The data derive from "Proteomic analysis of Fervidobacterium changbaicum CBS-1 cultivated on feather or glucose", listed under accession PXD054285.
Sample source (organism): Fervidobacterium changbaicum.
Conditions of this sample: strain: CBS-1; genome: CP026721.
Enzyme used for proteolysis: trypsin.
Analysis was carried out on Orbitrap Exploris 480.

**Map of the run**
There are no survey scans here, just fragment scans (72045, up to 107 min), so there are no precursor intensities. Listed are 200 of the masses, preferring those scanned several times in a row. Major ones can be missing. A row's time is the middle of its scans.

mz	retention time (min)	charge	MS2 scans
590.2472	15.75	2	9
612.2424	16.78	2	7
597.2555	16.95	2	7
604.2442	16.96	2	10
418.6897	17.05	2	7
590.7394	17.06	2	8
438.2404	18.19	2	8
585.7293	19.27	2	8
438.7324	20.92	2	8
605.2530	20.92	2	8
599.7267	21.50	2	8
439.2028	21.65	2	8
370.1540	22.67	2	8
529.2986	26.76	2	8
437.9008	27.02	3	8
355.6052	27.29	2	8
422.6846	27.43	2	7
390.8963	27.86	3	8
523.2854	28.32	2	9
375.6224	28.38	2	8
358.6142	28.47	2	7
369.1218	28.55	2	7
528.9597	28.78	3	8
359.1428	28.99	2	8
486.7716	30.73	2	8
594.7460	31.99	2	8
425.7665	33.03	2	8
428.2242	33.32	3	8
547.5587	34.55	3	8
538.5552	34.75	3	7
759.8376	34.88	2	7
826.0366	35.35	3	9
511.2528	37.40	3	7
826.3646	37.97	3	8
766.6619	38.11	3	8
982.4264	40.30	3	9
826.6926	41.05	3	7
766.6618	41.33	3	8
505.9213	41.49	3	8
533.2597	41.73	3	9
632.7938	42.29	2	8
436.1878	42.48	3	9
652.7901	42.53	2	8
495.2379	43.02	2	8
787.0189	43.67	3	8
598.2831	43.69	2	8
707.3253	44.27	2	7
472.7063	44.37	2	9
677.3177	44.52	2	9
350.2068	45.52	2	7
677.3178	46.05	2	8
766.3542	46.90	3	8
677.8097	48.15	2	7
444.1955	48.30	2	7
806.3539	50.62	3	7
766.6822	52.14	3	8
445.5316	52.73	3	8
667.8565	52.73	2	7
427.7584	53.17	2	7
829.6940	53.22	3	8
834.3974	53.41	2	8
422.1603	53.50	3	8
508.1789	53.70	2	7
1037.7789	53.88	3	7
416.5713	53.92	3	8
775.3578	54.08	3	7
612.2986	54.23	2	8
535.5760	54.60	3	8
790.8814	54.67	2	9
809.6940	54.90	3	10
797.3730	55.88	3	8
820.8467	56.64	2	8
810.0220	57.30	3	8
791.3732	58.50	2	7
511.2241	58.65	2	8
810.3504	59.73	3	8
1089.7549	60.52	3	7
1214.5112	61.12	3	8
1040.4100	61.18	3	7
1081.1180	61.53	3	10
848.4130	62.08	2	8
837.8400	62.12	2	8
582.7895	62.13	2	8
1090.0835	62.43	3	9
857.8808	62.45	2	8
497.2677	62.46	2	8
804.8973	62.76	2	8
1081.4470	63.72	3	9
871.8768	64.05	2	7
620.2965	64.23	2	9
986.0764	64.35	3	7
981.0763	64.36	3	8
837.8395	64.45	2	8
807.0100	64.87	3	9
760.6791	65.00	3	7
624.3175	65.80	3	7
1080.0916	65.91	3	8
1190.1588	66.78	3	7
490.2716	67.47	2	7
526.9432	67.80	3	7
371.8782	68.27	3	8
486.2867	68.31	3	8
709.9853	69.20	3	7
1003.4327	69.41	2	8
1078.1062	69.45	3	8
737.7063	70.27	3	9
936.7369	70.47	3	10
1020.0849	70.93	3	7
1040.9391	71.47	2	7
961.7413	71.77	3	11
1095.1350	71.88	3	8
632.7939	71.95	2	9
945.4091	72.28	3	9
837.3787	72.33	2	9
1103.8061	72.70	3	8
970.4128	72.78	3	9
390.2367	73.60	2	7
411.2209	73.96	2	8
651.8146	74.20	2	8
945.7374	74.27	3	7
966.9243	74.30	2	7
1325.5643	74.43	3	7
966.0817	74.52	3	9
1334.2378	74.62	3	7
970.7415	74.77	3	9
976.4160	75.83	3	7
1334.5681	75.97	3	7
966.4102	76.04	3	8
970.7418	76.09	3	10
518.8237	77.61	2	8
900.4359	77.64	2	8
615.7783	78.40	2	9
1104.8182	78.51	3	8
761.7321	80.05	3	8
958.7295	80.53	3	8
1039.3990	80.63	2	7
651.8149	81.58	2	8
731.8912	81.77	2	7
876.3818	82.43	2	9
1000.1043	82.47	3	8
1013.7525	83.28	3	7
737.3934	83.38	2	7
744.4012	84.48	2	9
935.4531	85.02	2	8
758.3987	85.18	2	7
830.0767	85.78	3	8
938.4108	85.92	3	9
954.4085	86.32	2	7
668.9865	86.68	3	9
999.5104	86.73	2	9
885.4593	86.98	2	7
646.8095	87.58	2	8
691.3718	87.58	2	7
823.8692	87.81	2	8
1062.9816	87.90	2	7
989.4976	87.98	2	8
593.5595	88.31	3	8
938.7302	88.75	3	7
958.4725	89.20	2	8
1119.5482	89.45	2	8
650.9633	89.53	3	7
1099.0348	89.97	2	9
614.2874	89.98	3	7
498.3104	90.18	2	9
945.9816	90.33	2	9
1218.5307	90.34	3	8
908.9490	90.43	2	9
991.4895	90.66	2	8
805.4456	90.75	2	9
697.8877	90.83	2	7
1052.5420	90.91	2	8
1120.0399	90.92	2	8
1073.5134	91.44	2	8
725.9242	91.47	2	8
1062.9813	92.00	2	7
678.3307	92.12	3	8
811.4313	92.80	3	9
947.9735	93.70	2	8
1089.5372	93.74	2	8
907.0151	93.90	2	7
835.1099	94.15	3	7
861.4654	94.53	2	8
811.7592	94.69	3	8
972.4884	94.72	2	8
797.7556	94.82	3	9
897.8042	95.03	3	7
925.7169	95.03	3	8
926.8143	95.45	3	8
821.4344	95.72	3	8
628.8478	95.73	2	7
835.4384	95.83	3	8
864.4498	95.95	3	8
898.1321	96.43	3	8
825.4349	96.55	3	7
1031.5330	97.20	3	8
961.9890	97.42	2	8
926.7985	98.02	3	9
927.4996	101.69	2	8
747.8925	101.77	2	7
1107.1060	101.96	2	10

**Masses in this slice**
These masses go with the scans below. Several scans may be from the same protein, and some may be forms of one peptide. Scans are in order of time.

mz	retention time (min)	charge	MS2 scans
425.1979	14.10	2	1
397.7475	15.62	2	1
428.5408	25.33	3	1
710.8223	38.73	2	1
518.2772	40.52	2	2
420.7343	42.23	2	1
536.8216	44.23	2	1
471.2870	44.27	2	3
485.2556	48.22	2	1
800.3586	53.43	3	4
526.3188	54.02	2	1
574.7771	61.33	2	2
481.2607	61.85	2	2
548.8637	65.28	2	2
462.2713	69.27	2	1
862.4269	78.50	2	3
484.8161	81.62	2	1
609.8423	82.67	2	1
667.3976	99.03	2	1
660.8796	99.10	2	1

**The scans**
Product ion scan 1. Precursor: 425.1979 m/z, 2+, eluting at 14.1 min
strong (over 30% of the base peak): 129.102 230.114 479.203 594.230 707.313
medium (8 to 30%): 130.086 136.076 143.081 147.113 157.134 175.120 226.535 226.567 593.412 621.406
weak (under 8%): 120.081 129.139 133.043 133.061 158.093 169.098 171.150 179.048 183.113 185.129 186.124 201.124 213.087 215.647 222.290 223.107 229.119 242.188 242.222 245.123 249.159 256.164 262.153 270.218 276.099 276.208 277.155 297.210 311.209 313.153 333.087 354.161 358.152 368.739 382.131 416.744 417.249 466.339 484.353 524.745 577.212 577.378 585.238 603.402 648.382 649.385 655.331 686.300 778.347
Proposed sequence: AAIDGC(cam)SR - 0.99
Interpreted peaks: y5 594.230; y4 479.203; y6 707.313; b2 143.081; AI-CO internal 157.134; y1 175.120; ID internal 229.119; ID-CO internal 201.124; y7 778.347; Imm-C(cam) 133.043; AI internal 185.129; y2-NH3 245.123; y1-NH3 158.093; b3 256.164; DGC(cam) internal 333.087; y6^2+ 354.161; y2 262.153

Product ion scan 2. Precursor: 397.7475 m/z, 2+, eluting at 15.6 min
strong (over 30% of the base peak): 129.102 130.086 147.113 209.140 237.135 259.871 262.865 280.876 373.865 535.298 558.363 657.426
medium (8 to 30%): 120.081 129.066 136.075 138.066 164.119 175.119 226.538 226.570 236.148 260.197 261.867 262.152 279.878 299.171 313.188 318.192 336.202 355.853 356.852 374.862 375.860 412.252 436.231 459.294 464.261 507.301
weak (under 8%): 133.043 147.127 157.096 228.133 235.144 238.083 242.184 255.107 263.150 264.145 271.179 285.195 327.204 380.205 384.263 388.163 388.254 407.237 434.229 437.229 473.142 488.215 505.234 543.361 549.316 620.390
Proposed sequence: HVVAGALK - 0.99
Interpreted peaks: a2 209.140; y1 147.113; b2 237.135; y1-H2O 129.102; y1-NH3 130.086; y6 558.363; b6 535.298; y7 657.426; y2 260.197; b5 464.261; y5 459.294; VAGA internal 299.171; b3-H2O 318.192; a6 507.301; AG internal 129.066; AGAL internal 313.188; b3 336.202; VAG internal 228.133; y4 388.254; b4 407.237; VVAG internal 327.204; y2-H2O 242.184

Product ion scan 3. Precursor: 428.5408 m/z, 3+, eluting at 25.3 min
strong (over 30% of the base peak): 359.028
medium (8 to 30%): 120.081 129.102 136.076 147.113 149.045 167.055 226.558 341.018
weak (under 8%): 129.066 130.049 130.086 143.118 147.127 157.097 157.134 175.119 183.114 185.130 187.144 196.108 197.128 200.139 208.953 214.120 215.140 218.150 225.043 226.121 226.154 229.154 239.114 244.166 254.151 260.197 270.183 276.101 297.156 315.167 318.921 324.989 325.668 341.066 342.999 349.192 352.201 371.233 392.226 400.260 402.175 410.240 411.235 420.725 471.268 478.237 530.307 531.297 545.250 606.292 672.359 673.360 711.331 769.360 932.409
Proposed sequence: LTHYYGAEMAK - 0.90
Interpreted peaks: y1-H2O 129.102; Imm-Y 136.076; y1 147.113; y1-NH3 130.086; y2 218.150; b2-H2O 197.128; y4 478.237; y2-H2O 200.139; a2 187.144; y6 606.292; y3 349.192; b3 352.201; b2 215.140; y7 769.360; y8 932.409

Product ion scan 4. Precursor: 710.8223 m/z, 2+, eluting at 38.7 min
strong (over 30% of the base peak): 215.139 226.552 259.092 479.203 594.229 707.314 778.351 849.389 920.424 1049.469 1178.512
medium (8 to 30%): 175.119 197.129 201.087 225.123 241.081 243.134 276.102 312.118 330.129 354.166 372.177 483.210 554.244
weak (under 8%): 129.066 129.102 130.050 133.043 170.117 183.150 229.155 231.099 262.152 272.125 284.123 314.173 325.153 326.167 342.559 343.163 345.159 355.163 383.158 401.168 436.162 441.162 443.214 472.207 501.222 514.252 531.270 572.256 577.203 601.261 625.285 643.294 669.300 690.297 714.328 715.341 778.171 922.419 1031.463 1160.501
Relative to scan 1, the neutral mass is about 571.25 Da heavier. The peaks in common include scan 1's y1, y2, y4, y5, y6 and y7. Moved by the same mass: scan 1's b2 to 714.328 (b7 here).
Proposed sequence: EIEEAAAIDGC(cam)SR - 0.99
Interpreted peaks: y7 778.351; y8 849.389; a2 215.139; y4 479.203; y9 920.424; y5 594.229; y6 707.314; y11 1178.512; y10 1049.469; EE internal 259.092; b2 243.134; b2-H2O 225.123; EEA internal 330.129; EE-H2O internal 241.081; EEA-H2O internal 312.118; b4-H2O 483.210; y1 175.119; b5-H2O 554.244; b3 372.177; EA internal 201.087; y11-H2O 1160.501; y2 262.152; b5 572.256; b4 501.222; EE-CO internal 231.099; EEAA internal 401.168; EAA internal 272.125; y10-H2O 1031.463; b6-H2O 625.285; b6 643.294; b7 714.328; Imm-C(cam) 133.043; EAAA internal 343.163; y5-NH3 577.203; y6-H2O^2+ 345.159; IEEA internal 443.214

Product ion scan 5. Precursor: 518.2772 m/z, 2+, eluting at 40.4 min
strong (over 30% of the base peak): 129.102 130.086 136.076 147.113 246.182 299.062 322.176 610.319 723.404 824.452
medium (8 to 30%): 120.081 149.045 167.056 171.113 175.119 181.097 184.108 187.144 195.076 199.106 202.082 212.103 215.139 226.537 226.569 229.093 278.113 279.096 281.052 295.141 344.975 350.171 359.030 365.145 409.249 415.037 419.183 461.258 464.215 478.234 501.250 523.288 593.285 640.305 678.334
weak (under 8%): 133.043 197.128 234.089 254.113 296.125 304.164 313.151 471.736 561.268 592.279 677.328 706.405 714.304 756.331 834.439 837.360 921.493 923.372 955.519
Proposed sequence: NPTLSNYVK - 0.99
Interpreted peaks: y5 610.319; y1 147.113; Imm-Y 136.076; y7 824.452; y6 723.404; y1-H2O 129.102; y1-NH3 130.086; y2 246.182; b2-NH3 195.076; y8^2+ 461.258; b2 212.103; SNY internal 365.145; a2 184.108; TL-CO internal 187.144; y4 523.288; PT-CO internal 171.113; TL internal 215.139; y3 409.249; PT internal 199.106; b3-H2O 295.141; SN internal 202.082; NY internal 278.113; PT-H2O internal 181.097; SNYV internal 464.215; TL-H2O internal 197.128; b3-NH3 296.125; b3 313.151

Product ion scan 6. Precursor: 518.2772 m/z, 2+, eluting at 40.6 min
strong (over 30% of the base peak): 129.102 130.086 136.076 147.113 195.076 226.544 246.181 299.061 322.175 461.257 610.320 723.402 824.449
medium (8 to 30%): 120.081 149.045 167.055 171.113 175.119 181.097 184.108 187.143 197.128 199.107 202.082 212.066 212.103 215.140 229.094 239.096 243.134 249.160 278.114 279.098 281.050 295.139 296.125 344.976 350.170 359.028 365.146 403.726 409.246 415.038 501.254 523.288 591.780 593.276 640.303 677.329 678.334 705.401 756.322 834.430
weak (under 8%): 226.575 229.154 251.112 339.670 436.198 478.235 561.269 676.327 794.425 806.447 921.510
Same precursor as scan 5 and at about the same time. Shared peaks include that scan's y1, y2, y3, y4, y5, y6, y7 and y8^2+.
Proposed sequence: NPTLSNYVK - 0.99
Interpreted peaks: y5 610.320; y1 147.113; y7 824.449; Imm-Y 136.076; y1-H2O 129.102; y6 723.402; y2 246.181; y8^2+ 461.257; y1-NH3 130.086; b2-NH3 195.076; b2 212.103; SNY internal 365.146; a2 184.108; y4 523.288; TL-CO internal 187.143; b3-H2O 295.139; y3 409.246; PT-CO internal 171.113; PT internal 199.107; SN internal 202.082; TL internal 215.140; b3-NH3 296.125; NY internal 278.114; PT-H2O internal 181.097; y7-H2O^2+ 403.726; TL-H2O internal 197.128; y7-H2O 806.447; y2-NH3 229.154; PTLSNY internal 676.327; y8 921.510

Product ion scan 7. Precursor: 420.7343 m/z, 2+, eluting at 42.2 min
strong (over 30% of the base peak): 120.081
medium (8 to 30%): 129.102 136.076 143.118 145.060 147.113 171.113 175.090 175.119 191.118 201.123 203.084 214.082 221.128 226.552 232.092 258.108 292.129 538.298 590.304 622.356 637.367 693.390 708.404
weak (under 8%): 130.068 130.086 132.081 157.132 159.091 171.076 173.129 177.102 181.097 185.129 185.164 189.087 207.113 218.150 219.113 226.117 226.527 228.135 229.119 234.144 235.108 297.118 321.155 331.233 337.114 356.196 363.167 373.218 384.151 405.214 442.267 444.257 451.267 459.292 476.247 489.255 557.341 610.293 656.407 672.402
Proposed sequence: FAYQLAK - 0.99
Interpreted peaks: Imm-F 120.081; a2 191.118; Imm-Y 136.076; y5 622.356; y6 693.390; y2-NH3 201.123; y1-H2O 129.102; y1 147.113; AYQ internal 363.167; y3 331.233; b2 219.113; y2 218.150; y1-NH3 130.086; YQL internal 405.214; y4-NH3 442.267; AYQL internal 476.247; y4 459.292

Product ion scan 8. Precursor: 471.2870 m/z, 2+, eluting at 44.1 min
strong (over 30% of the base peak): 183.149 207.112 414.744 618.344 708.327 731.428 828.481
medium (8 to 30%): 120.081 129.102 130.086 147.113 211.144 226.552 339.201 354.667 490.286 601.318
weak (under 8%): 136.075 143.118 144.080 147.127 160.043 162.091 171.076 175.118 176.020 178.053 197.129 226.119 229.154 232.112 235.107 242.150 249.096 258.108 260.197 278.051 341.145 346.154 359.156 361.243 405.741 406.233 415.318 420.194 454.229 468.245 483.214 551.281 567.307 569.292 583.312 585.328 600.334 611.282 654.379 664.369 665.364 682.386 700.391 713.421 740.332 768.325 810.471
Proposed sequence: IPLQETLK - 0.99
Interpreted peaks: y7^2+ 414.744; y7 828.481; y6 731.428; a2 183.149; y5 618.344; b2 211.144; y1 147.113; y1-H2O 129.102; y5-NH3 601.318; y1-NH3 130.086; y4 490.286; PLQ internal 339.201; y3 361.243; PLQET internal 569.292; PLQE internal 468.245; b6-H2O 664.369; y5-H2O 600.334; y2 260.197; y7-NH3^2+ 406.233; QE internal 258.108; LQ internal 242.150; QET-H2O internal 341.145; QET internal 359.156; y7-H2O 810.471; y7-H2O^2+ 405.741; y6-H2O 713.421

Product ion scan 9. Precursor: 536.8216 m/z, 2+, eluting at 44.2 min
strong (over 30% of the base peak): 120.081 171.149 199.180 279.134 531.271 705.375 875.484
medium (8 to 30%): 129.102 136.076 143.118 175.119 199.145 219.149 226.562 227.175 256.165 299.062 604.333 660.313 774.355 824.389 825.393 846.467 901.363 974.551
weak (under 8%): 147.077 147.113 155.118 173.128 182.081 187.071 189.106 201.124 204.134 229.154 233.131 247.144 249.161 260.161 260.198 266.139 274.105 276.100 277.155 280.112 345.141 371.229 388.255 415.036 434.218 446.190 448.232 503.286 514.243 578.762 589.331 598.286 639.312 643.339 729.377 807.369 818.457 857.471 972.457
Proposed sequence: IISGLSAGAVKG - 0.85
Interpreted peaks: a2 199.180; y10 846.467; b2 227.175; b4 371.229; y7 589.331; y2 204.134
Probably mixed in: VVGLTTDQIK, 2+, precursor 537.31. Ions: y1 147.113; b2 199.145; b3 256.165; y2 260.198; y3 388.255; y5 604.333; y6 705.375; y7 818.457; y8 875.484; y9 974.551

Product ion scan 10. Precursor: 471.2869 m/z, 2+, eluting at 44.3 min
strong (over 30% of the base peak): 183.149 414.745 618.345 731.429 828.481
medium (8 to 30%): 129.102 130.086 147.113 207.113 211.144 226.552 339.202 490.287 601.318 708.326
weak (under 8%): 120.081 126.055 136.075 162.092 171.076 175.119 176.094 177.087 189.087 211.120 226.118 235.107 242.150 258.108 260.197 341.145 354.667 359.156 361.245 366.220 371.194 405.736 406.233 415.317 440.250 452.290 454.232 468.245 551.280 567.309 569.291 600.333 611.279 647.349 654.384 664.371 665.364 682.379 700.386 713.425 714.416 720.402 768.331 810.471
Same precursor as scan 8 and at about the same time. Recurring here: that scan's y1, y2, y3, y4, y5, y6, y7 and y7^2+.
Proposed sequence: IPLQETLK - 0.99
Interpreted peaks: y7^2+ 414.745; y7 828.481; y6 731.429; a2 183.149; y5 618.345; b2 211.144; y1 147.113; y1-H2O 129.102; y5-NH3 601.318; y4 490.287; y1-NH3 130.086; PLQ internal 339.202; y3 361.245; PLQET internal 569.291; PLQE internal 468.245; b6-H2O 664.371; y5-H2O 600.333; b6 682.379; QE internal 258.108; y7-NH3^2+ 406.233; QET internal 359.156; y2 260.197; y7-H2O 810.471; LQ internal 242.150; LQE internal 371.194; a6 654.384; y6^2+ 366.220; QET-H2O internal 341.145; b4 452.290; y7-H2O^2+ 405.736; y6-H2O 713.425

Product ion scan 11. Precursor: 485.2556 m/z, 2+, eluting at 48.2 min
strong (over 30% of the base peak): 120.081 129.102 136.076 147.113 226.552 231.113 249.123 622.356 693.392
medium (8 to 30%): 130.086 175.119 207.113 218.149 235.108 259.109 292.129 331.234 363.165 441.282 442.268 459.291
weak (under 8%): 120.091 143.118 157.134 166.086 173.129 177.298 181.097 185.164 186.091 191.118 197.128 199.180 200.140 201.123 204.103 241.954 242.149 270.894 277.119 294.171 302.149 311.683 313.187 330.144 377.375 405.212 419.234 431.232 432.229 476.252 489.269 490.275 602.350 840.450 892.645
Relative to scan 7, the neutral mass is about 129.04 Da heavier. The peaks in common include that scan's y1, y2, y3, y4, y5 and y6.
Proposed sequence: EFAYQLAK - 0.99
Interpreted peaks: Imm-Y 136.076; Imm-F 120.081; a2 249.123; y6 693.392; y5 622.356; y1 147.113; y1-H2O 129.102; y2 218.149; y3 331.234; y4 459.291; YQ internal 292.129; AYQ internal 363.165; y4-NH3 442.268; AY-CO internal 207.113; y1-NH3 130.086; b2-H2O 259.109; y4-H2O 441.282; AY internal 235.108; parent-H2O^2+ 476.252; QL internal 242.149; QLA internal 313.187; YQL internal 405.212; b2 277.119; y2-NH3 201.123; b3-H2O 330.144; y2-H2O 200.140; y5^2+ 311.683

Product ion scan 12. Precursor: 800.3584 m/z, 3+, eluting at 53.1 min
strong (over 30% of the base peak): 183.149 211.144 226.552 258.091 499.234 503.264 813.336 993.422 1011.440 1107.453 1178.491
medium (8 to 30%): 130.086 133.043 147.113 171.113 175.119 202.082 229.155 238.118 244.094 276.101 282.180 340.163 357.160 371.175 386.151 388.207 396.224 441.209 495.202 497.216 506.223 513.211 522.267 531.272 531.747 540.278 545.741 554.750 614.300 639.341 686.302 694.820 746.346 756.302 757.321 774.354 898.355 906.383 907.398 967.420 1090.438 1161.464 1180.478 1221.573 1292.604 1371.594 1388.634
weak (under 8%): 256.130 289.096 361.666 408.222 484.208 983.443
Proposed sequence: unassigned

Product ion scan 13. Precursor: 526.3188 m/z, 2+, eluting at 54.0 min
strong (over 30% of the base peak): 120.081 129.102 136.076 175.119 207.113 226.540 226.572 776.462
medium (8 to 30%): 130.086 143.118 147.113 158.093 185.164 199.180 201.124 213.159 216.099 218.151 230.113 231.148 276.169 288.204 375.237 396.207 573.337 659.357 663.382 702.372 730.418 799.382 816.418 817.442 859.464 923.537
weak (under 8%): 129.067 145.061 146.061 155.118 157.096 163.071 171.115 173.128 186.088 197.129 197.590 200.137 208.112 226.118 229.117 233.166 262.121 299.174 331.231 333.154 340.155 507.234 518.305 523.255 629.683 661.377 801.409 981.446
Proposed sequence: KFIANFLAK - 0.99
Interpreted peaks: y1-H2O 129.102; Imm-F 120.081; y7 776.462; y8 923.537; y1 147.113; y6 663.382; y2 218.151; y2-NH3 201.124; b2 276.169; y1-NH3 130.086; ANF internal 333.154; y2-H2O 200.137; y3 331.231

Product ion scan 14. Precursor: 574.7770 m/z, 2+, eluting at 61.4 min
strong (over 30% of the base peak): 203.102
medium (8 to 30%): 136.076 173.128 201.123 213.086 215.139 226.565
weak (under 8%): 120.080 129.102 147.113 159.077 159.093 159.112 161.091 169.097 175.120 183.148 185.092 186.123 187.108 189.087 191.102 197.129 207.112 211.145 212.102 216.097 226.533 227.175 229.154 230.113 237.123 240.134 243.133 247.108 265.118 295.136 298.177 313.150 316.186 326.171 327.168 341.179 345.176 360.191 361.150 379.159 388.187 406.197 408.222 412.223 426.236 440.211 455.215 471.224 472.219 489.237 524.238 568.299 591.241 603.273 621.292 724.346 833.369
Proposed sequence: no confident match

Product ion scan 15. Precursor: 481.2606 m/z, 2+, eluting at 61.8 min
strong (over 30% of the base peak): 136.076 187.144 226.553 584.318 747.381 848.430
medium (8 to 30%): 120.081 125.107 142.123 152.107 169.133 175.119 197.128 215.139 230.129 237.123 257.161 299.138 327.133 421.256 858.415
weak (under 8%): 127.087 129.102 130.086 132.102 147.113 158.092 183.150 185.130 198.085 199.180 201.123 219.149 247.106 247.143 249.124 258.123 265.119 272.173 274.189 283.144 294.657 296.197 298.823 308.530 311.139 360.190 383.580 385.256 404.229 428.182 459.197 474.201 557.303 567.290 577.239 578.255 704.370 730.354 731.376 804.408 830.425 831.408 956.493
Proposed sequence: LTYYFVR - 0.98
Interpreted peaks: y5 747.381; Imm-Y 136.076; y6 848.430; y4 584.318; a2 187.144; y1 175.119; y3 421.256; b2 215.139; TY-CO internal 237.123; Imm-F 120.081; YY-CO internal 299.138; b2-H2O 197.128; YY internal 327.133; y2-NH3 257.161; y2 274.189; y3-NH3 404.229; b3-H2O 360.190; YYF internal 474.201; y1-NH3 158.092; TY internal 265.119; FV-CO internal 219.149; y5-NH3 730.354; YF internal 311.139; FV internal 247.143; y4-NH3 567.290; y6-H2O 830.425; TY-H2O internal 247.106; YF-CO internal 283.144; y6-NH3 831.408; TYY internal 428.182

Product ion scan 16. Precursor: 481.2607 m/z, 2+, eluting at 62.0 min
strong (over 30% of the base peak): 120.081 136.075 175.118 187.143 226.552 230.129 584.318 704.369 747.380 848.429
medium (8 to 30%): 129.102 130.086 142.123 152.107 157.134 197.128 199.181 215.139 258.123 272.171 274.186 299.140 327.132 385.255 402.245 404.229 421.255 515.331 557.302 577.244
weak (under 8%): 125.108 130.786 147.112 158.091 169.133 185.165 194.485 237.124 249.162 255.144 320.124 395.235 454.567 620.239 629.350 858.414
The same precursor as scan 15 and at about the same time. Recurring here: scan 15's b2, y1, y2, y3, y4, y5 and y6.
Proposed sequence: LTYYFVR - 0.98
Interpreted peaks: Imm-Y 136.075; y5 747.380; Imm-F 120.081; y4 584.318; y1 175.118; y6 848.429; a2 187.143; y3 421.255; b2 215.139; YY-CO internal 299.140; y2 274.186; b2-H2O 197.128; YY internal 327.132; y3-NH3 404.229; y1-NH3 158.091

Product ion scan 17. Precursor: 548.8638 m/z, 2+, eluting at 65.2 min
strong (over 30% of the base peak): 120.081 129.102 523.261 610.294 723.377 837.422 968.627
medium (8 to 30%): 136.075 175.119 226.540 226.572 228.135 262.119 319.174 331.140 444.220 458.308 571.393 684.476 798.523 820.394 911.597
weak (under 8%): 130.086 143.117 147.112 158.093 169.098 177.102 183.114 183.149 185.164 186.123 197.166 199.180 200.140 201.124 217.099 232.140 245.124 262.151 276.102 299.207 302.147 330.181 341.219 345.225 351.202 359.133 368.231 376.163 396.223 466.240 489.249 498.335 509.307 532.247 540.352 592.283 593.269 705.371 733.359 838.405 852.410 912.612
Proposed sequence: KGLNLILIGR - 0.99
Interpreted peaks: y9 968.627; y5 571.393; y7 798.523; y1 175.119; y4 458.308; y8 911.597; y6 684.476; parent-NH3^2+ 540.352; b4-NH3 396.223; y3 345.225; y2 232.140; y1-NH3 158.093; b2-NH3 169.098; b3 299.207; b2 186.123; LNL internal 341.219; b5-NH3 509.307

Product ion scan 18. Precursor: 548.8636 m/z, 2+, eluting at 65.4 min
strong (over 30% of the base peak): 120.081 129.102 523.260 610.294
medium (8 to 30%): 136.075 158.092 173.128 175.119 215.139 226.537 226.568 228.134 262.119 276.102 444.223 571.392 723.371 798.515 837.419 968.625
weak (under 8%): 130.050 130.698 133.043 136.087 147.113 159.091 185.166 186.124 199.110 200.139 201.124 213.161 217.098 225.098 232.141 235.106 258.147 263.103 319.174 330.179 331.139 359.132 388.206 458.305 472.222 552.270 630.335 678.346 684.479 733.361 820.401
Same precursor as scan 17 and at about the same time. Recurring here: that scan's b2, y1, y2, y4, y5, y6, y7 and y9.
Proposed sequence: KGLNLILIGR - 0.90
Interpreted peaks: y1 175.119; y9 968.625; y5 571.392; y7 798.515; y1-NH3 158.092; y6 684.479; b2 186.124; y4 458.305; y2 232.141

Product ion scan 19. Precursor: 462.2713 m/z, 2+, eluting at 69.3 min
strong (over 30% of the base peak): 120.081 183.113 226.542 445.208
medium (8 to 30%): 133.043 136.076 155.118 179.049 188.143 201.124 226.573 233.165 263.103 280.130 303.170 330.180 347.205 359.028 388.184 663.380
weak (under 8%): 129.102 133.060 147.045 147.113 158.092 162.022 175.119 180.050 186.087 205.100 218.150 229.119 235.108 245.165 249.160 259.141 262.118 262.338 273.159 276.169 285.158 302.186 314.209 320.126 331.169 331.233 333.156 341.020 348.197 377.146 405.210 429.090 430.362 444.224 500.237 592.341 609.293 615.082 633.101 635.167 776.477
Compared with scan 13, the neutral mass is about 128.10 Da lighter. Recurring here: that scan's y1, y2, y3 and y6.
Proposed sequence: FIANFLAK - 0.85
Interpreted peaks: Imm-F 120.081; a2 233.165; y6 663.380; y2-NH3 201.124; ANF internal 333.156; y1-H2O 129.102; y2 218.150; y1 147.113; y3-NH3 314.209; y5 592.341; y3 331.233

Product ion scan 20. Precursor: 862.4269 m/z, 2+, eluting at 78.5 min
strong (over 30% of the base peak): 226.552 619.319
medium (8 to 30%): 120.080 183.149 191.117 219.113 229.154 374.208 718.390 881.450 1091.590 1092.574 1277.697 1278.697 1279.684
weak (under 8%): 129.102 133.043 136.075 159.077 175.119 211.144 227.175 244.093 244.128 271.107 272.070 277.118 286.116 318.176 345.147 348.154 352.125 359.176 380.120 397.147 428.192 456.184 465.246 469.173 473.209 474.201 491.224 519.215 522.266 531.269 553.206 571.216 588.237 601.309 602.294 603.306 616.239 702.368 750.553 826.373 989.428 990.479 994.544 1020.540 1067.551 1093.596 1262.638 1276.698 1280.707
Proposed sequence: AFENGNPLYVPGFGNK - 0.99
Interpreted peaks: y6 619.319; y10 1091.590; Imm-F 120.080; y7 718.390; a2 191.117; b2 219.113; PL-CO internal 183.149; y8 881.450; PLY internal 374.208; PL internal 211.144; y1-H2O 129.102; y6-NH3 602.294; y3 318.176; a5 491.224; b6-NH3 616.239; y5 522.266; b5 519.215; Imm-Y 136.075; y4 465.246; NGN internal 286.116; EN internal 244.093; y2-NH3 244.128; b3 348.154; y9 994.544; b9-NH3 989.428; y12 1262.638; FE internal 277.118; b8-NH3 826.373

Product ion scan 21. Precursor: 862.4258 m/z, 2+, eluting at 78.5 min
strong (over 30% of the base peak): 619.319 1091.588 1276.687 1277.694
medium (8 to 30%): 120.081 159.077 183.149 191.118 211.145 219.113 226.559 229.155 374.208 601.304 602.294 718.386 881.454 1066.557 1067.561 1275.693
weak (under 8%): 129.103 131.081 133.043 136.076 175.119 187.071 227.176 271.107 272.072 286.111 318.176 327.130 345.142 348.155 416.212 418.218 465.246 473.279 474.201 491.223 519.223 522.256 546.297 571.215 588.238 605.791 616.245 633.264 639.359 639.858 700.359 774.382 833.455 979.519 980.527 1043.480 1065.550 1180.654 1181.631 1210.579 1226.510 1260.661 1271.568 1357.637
The same precursor as scan 20 and at about the same time. The peaks in common include scan 20's b3, b5, y3, y4, y6, y7, y8 and y10.
Proposed sequence: AFENGNPLYVPGFGNK - 0.99
Interpreted peaks: y6 619.319; y10 1091.588; Imm-F 120.081; y7 718.386; a2 191.118; PL-CO internal 183.149; b2 219.113; y8 881.454; PL internal 211.145; y6-NH3 602.294; PLY internal 374.208; a5 491.223; y1-H2O 129.103; y3 318.176; y4 465.246; Imm-Y 136.076; b5 519.223; y10^2+ 546.297; b3 348.155; PLYV internal 473.279; b6 633.264

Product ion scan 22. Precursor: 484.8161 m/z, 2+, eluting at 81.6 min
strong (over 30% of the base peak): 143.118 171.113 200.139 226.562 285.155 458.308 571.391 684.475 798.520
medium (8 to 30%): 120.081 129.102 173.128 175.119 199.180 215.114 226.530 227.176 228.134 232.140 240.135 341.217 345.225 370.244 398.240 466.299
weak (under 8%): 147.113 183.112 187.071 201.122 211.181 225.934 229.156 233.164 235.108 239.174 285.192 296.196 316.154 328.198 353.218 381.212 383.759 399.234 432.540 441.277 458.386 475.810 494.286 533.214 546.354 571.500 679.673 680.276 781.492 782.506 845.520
Relative to scan 18, this peptide measures about 128.10 Da lighter. The peaks in common include that scan's y1, y2, y4, y5, y6 and y7.
Proposed sequence: GLNLILIGR - 0.99
Interpreted peaks: y5 571.391; y4 458.308; a2 143.118; b3 285.155; y7 798.520; b2 171.113; y6 684.475; LN-CO internal 200.139; y3 345.225; b4 398.240; LN internal 228.134; y1 175.119; y2 232.140; a4 370.244; LNL internal 341.217; y2-NH3 215.114; LI-CO internal 199.180; LI internal 227.176; y3-NH3 328.198; y7-NH3 781.492; parent-H2O^2+ 475.810; b4-NH3 381.212

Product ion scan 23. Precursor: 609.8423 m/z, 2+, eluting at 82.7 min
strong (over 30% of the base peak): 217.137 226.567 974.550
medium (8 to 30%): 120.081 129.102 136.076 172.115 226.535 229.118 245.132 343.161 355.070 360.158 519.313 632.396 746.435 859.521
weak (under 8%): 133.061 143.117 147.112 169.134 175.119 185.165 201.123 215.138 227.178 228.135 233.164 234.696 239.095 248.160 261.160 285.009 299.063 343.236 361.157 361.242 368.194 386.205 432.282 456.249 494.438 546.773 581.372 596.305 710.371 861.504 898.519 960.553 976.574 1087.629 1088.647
Proposed sequence: MIDLNISALTK - 0.99
Interpreted peaks: a2 217.137; y9 974.550; b3 360.158; y5 519.313; y7 746.435; b2 245.132; DLN internal 343.161; y1-H2O 129.102; y8 859.521; ID internal 229.118; y6 632.396; y1 147.112; y2 248.160; IS internal 201.123; y4 432.282; y10 1087.629; y3 361.242; LN internal 228.135; y3-H2O 343.236; NISA internal 386.205; LT internal 215.138

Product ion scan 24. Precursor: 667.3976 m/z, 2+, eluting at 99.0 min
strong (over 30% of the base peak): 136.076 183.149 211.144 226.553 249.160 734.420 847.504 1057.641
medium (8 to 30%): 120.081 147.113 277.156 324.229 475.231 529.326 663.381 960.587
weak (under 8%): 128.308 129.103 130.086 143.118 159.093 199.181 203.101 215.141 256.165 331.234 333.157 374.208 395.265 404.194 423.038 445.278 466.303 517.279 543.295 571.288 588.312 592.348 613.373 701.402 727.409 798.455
Proposed sequence: YLPIIAAFNAIK - 0.99
Interpreted peaks: LP-CO internal 183.149; y8 847.504; LP internal 211.144; Imm-Y 136.076; a2 249.160; y7 734.420; y10 1057.641; y6 663.381; y9 960.587; LPI internal 324.229; b2 277.156; y10^2+ 529.326; y1 147.113; Imm-F 120.081; y4 445.278; y5 592.348; PIIAA internal 466.303; PIIA internal 395.265; y1-H2O 129.103; AFN internal 333.157; AAFN internal 404.194; y3 331.234; y1-NH3 130.086; PIIAAF internal 613.373; b3 374.208; IAA internal 256.165

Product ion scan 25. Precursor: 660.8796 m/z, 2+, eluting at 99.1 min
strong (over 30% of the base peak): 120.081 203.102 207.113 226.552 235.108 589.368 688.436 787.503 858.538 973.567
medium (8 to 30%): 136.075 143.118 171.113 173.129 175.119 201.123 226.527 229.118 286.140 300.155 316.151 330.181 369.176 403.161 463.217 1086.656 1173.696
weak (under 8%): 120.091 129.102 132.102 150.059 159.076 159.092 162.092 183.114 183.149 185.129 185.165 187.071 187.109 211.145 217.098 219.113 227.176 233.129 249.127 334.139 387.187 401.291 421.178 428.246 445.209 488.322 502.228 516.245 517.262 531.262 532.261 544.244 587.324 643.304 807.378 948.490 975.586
Proposed sequence: FSIDAVVTSLIR - 0.99
Interpreted peaks: y9 973.567; y6 688.436; Imm-F 120.081; y7 787.503; y8 858.538; y5 589.368; b2 235.108; a2 207.113; y10 1086.656; SI-CO internal 173.129; y1 175.119; SI internal 201.123; y11 1173.696; ID internal 229.118; AV-CO internal 143.118; IDA internal 300.155; b3-H2O 330.181; SID internal 316.151; DAV internal 286.140; b4 463.217; AV internal 171.113; y4 488.322; b2-H2O 217.098; DA internal 187.071; SIDA internal 387.187; DA-CO internal 159.076; y3 401.291; b4-H2O 445.209; b5-H2O 516.245; SI-H2O internal 183.114; LI internal 227.176

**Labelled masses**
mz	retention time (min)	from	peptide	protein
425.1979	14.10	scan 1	AAIDGC(cam)SR	Carbohydrate ABC transporter permease (A0ABX5QU65)
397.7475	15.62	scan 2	HVVAGALK	SDR family NAD(P)-dependent oxidoreductase (A0ABX5QU83)
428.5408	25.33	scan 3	LTHYYGAEMAK	SDR family NAD(P)-dependent oxidoreductase (A0ABX5QU83)
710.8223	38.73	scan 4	EIEEAAAIDGC(cam)SR	Carbohydrate ABC transporter permease (A0ABX5QU65)
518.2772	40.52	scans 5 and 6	NPTLSNYVK	Carbohydrate ABC transporter permease (A0ABX5QU65)
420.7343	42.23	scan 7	FAYQLAK	SDR family NAD(P)-dependent oxidoreductase (A0ABX5QU83)
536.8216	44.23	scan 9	IISGLSAGAVKG	Carbohydrate ABC transporter permease (A0ABX5QU65)
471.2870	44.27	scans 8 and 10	IPLQETLK	Riboflavin transporter (A0ABX5QTP4)
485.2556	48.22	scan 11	EFAYQLAK	SDR family NAD(P)-dependent oxidoreductase (A0ABX5QU83)
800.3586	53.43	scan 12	unknown	-
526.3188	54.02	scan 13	KFIANFLAK	SDR family NAD(P)-dependent oxidoreductase (A0ABX5QU83)
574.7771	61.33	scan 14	unknown	-
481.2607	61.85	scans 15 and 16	LTYYFVR	SDR family NAD(P)-dependent oxidoreductase (A0ABX5QU83)
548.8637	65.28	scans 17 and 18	KGLNLILIGR	SDR family NAD(P)-dependent oxidoreductase (A0ABX5QU83)
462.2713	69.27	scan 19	FIANFLAK	SDR family NAD(P)-dependent oxidoreductase (A0ABX5QU83)
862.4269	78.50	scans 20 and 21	AFENGNPLYVPGFGNK	SDR family NAD(P)-dependent oxidoreductase (A0ABX5QU83)
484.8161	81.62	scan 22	GLNLILIGR	SDR family NAD(P)-dependent oxidoreductase (A0ABX5QU83)
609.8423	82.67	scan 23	MIDLNISALTK	SDR family NAD(P)-dependent oxidoreductase (A0ABX5QU83)
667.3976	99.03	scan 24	YLPIIAAFNAIK	Riboflavin transporter (A0ABX5QTP4)
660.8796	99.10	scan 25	FSIDAVVTSLIR	Riboflavin transporter (A0ABX5QTP4)

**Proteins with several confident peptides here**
- Scans 1, 4, 5, 6 and 9: 4 peptides of Carbohydrate ABC transporter permease (CBS1_00225, A0ABX5QU65). These scans cover residues 54-62, 170-182 and 270-281 of its 281 residues.
- Scans 2, 3, 7, 11, 13, 15, 16, 17, 18, 19, 20, 21, 22 and 23: 11 peptides of SDR family NAD(P)-dependent oxidoreductase (CBS1_09935, A0ABX5QU83). These scans cover residues 25-42, 111-132, 210-240 and 246-254 of its 256 residues.
- Scans 8, 10, 24 and 25: 3 peptides of Riboflavin transporter (CBS1_08455, A0ABX5QTP4). These scans cover residues 135-166 of its 175 residues.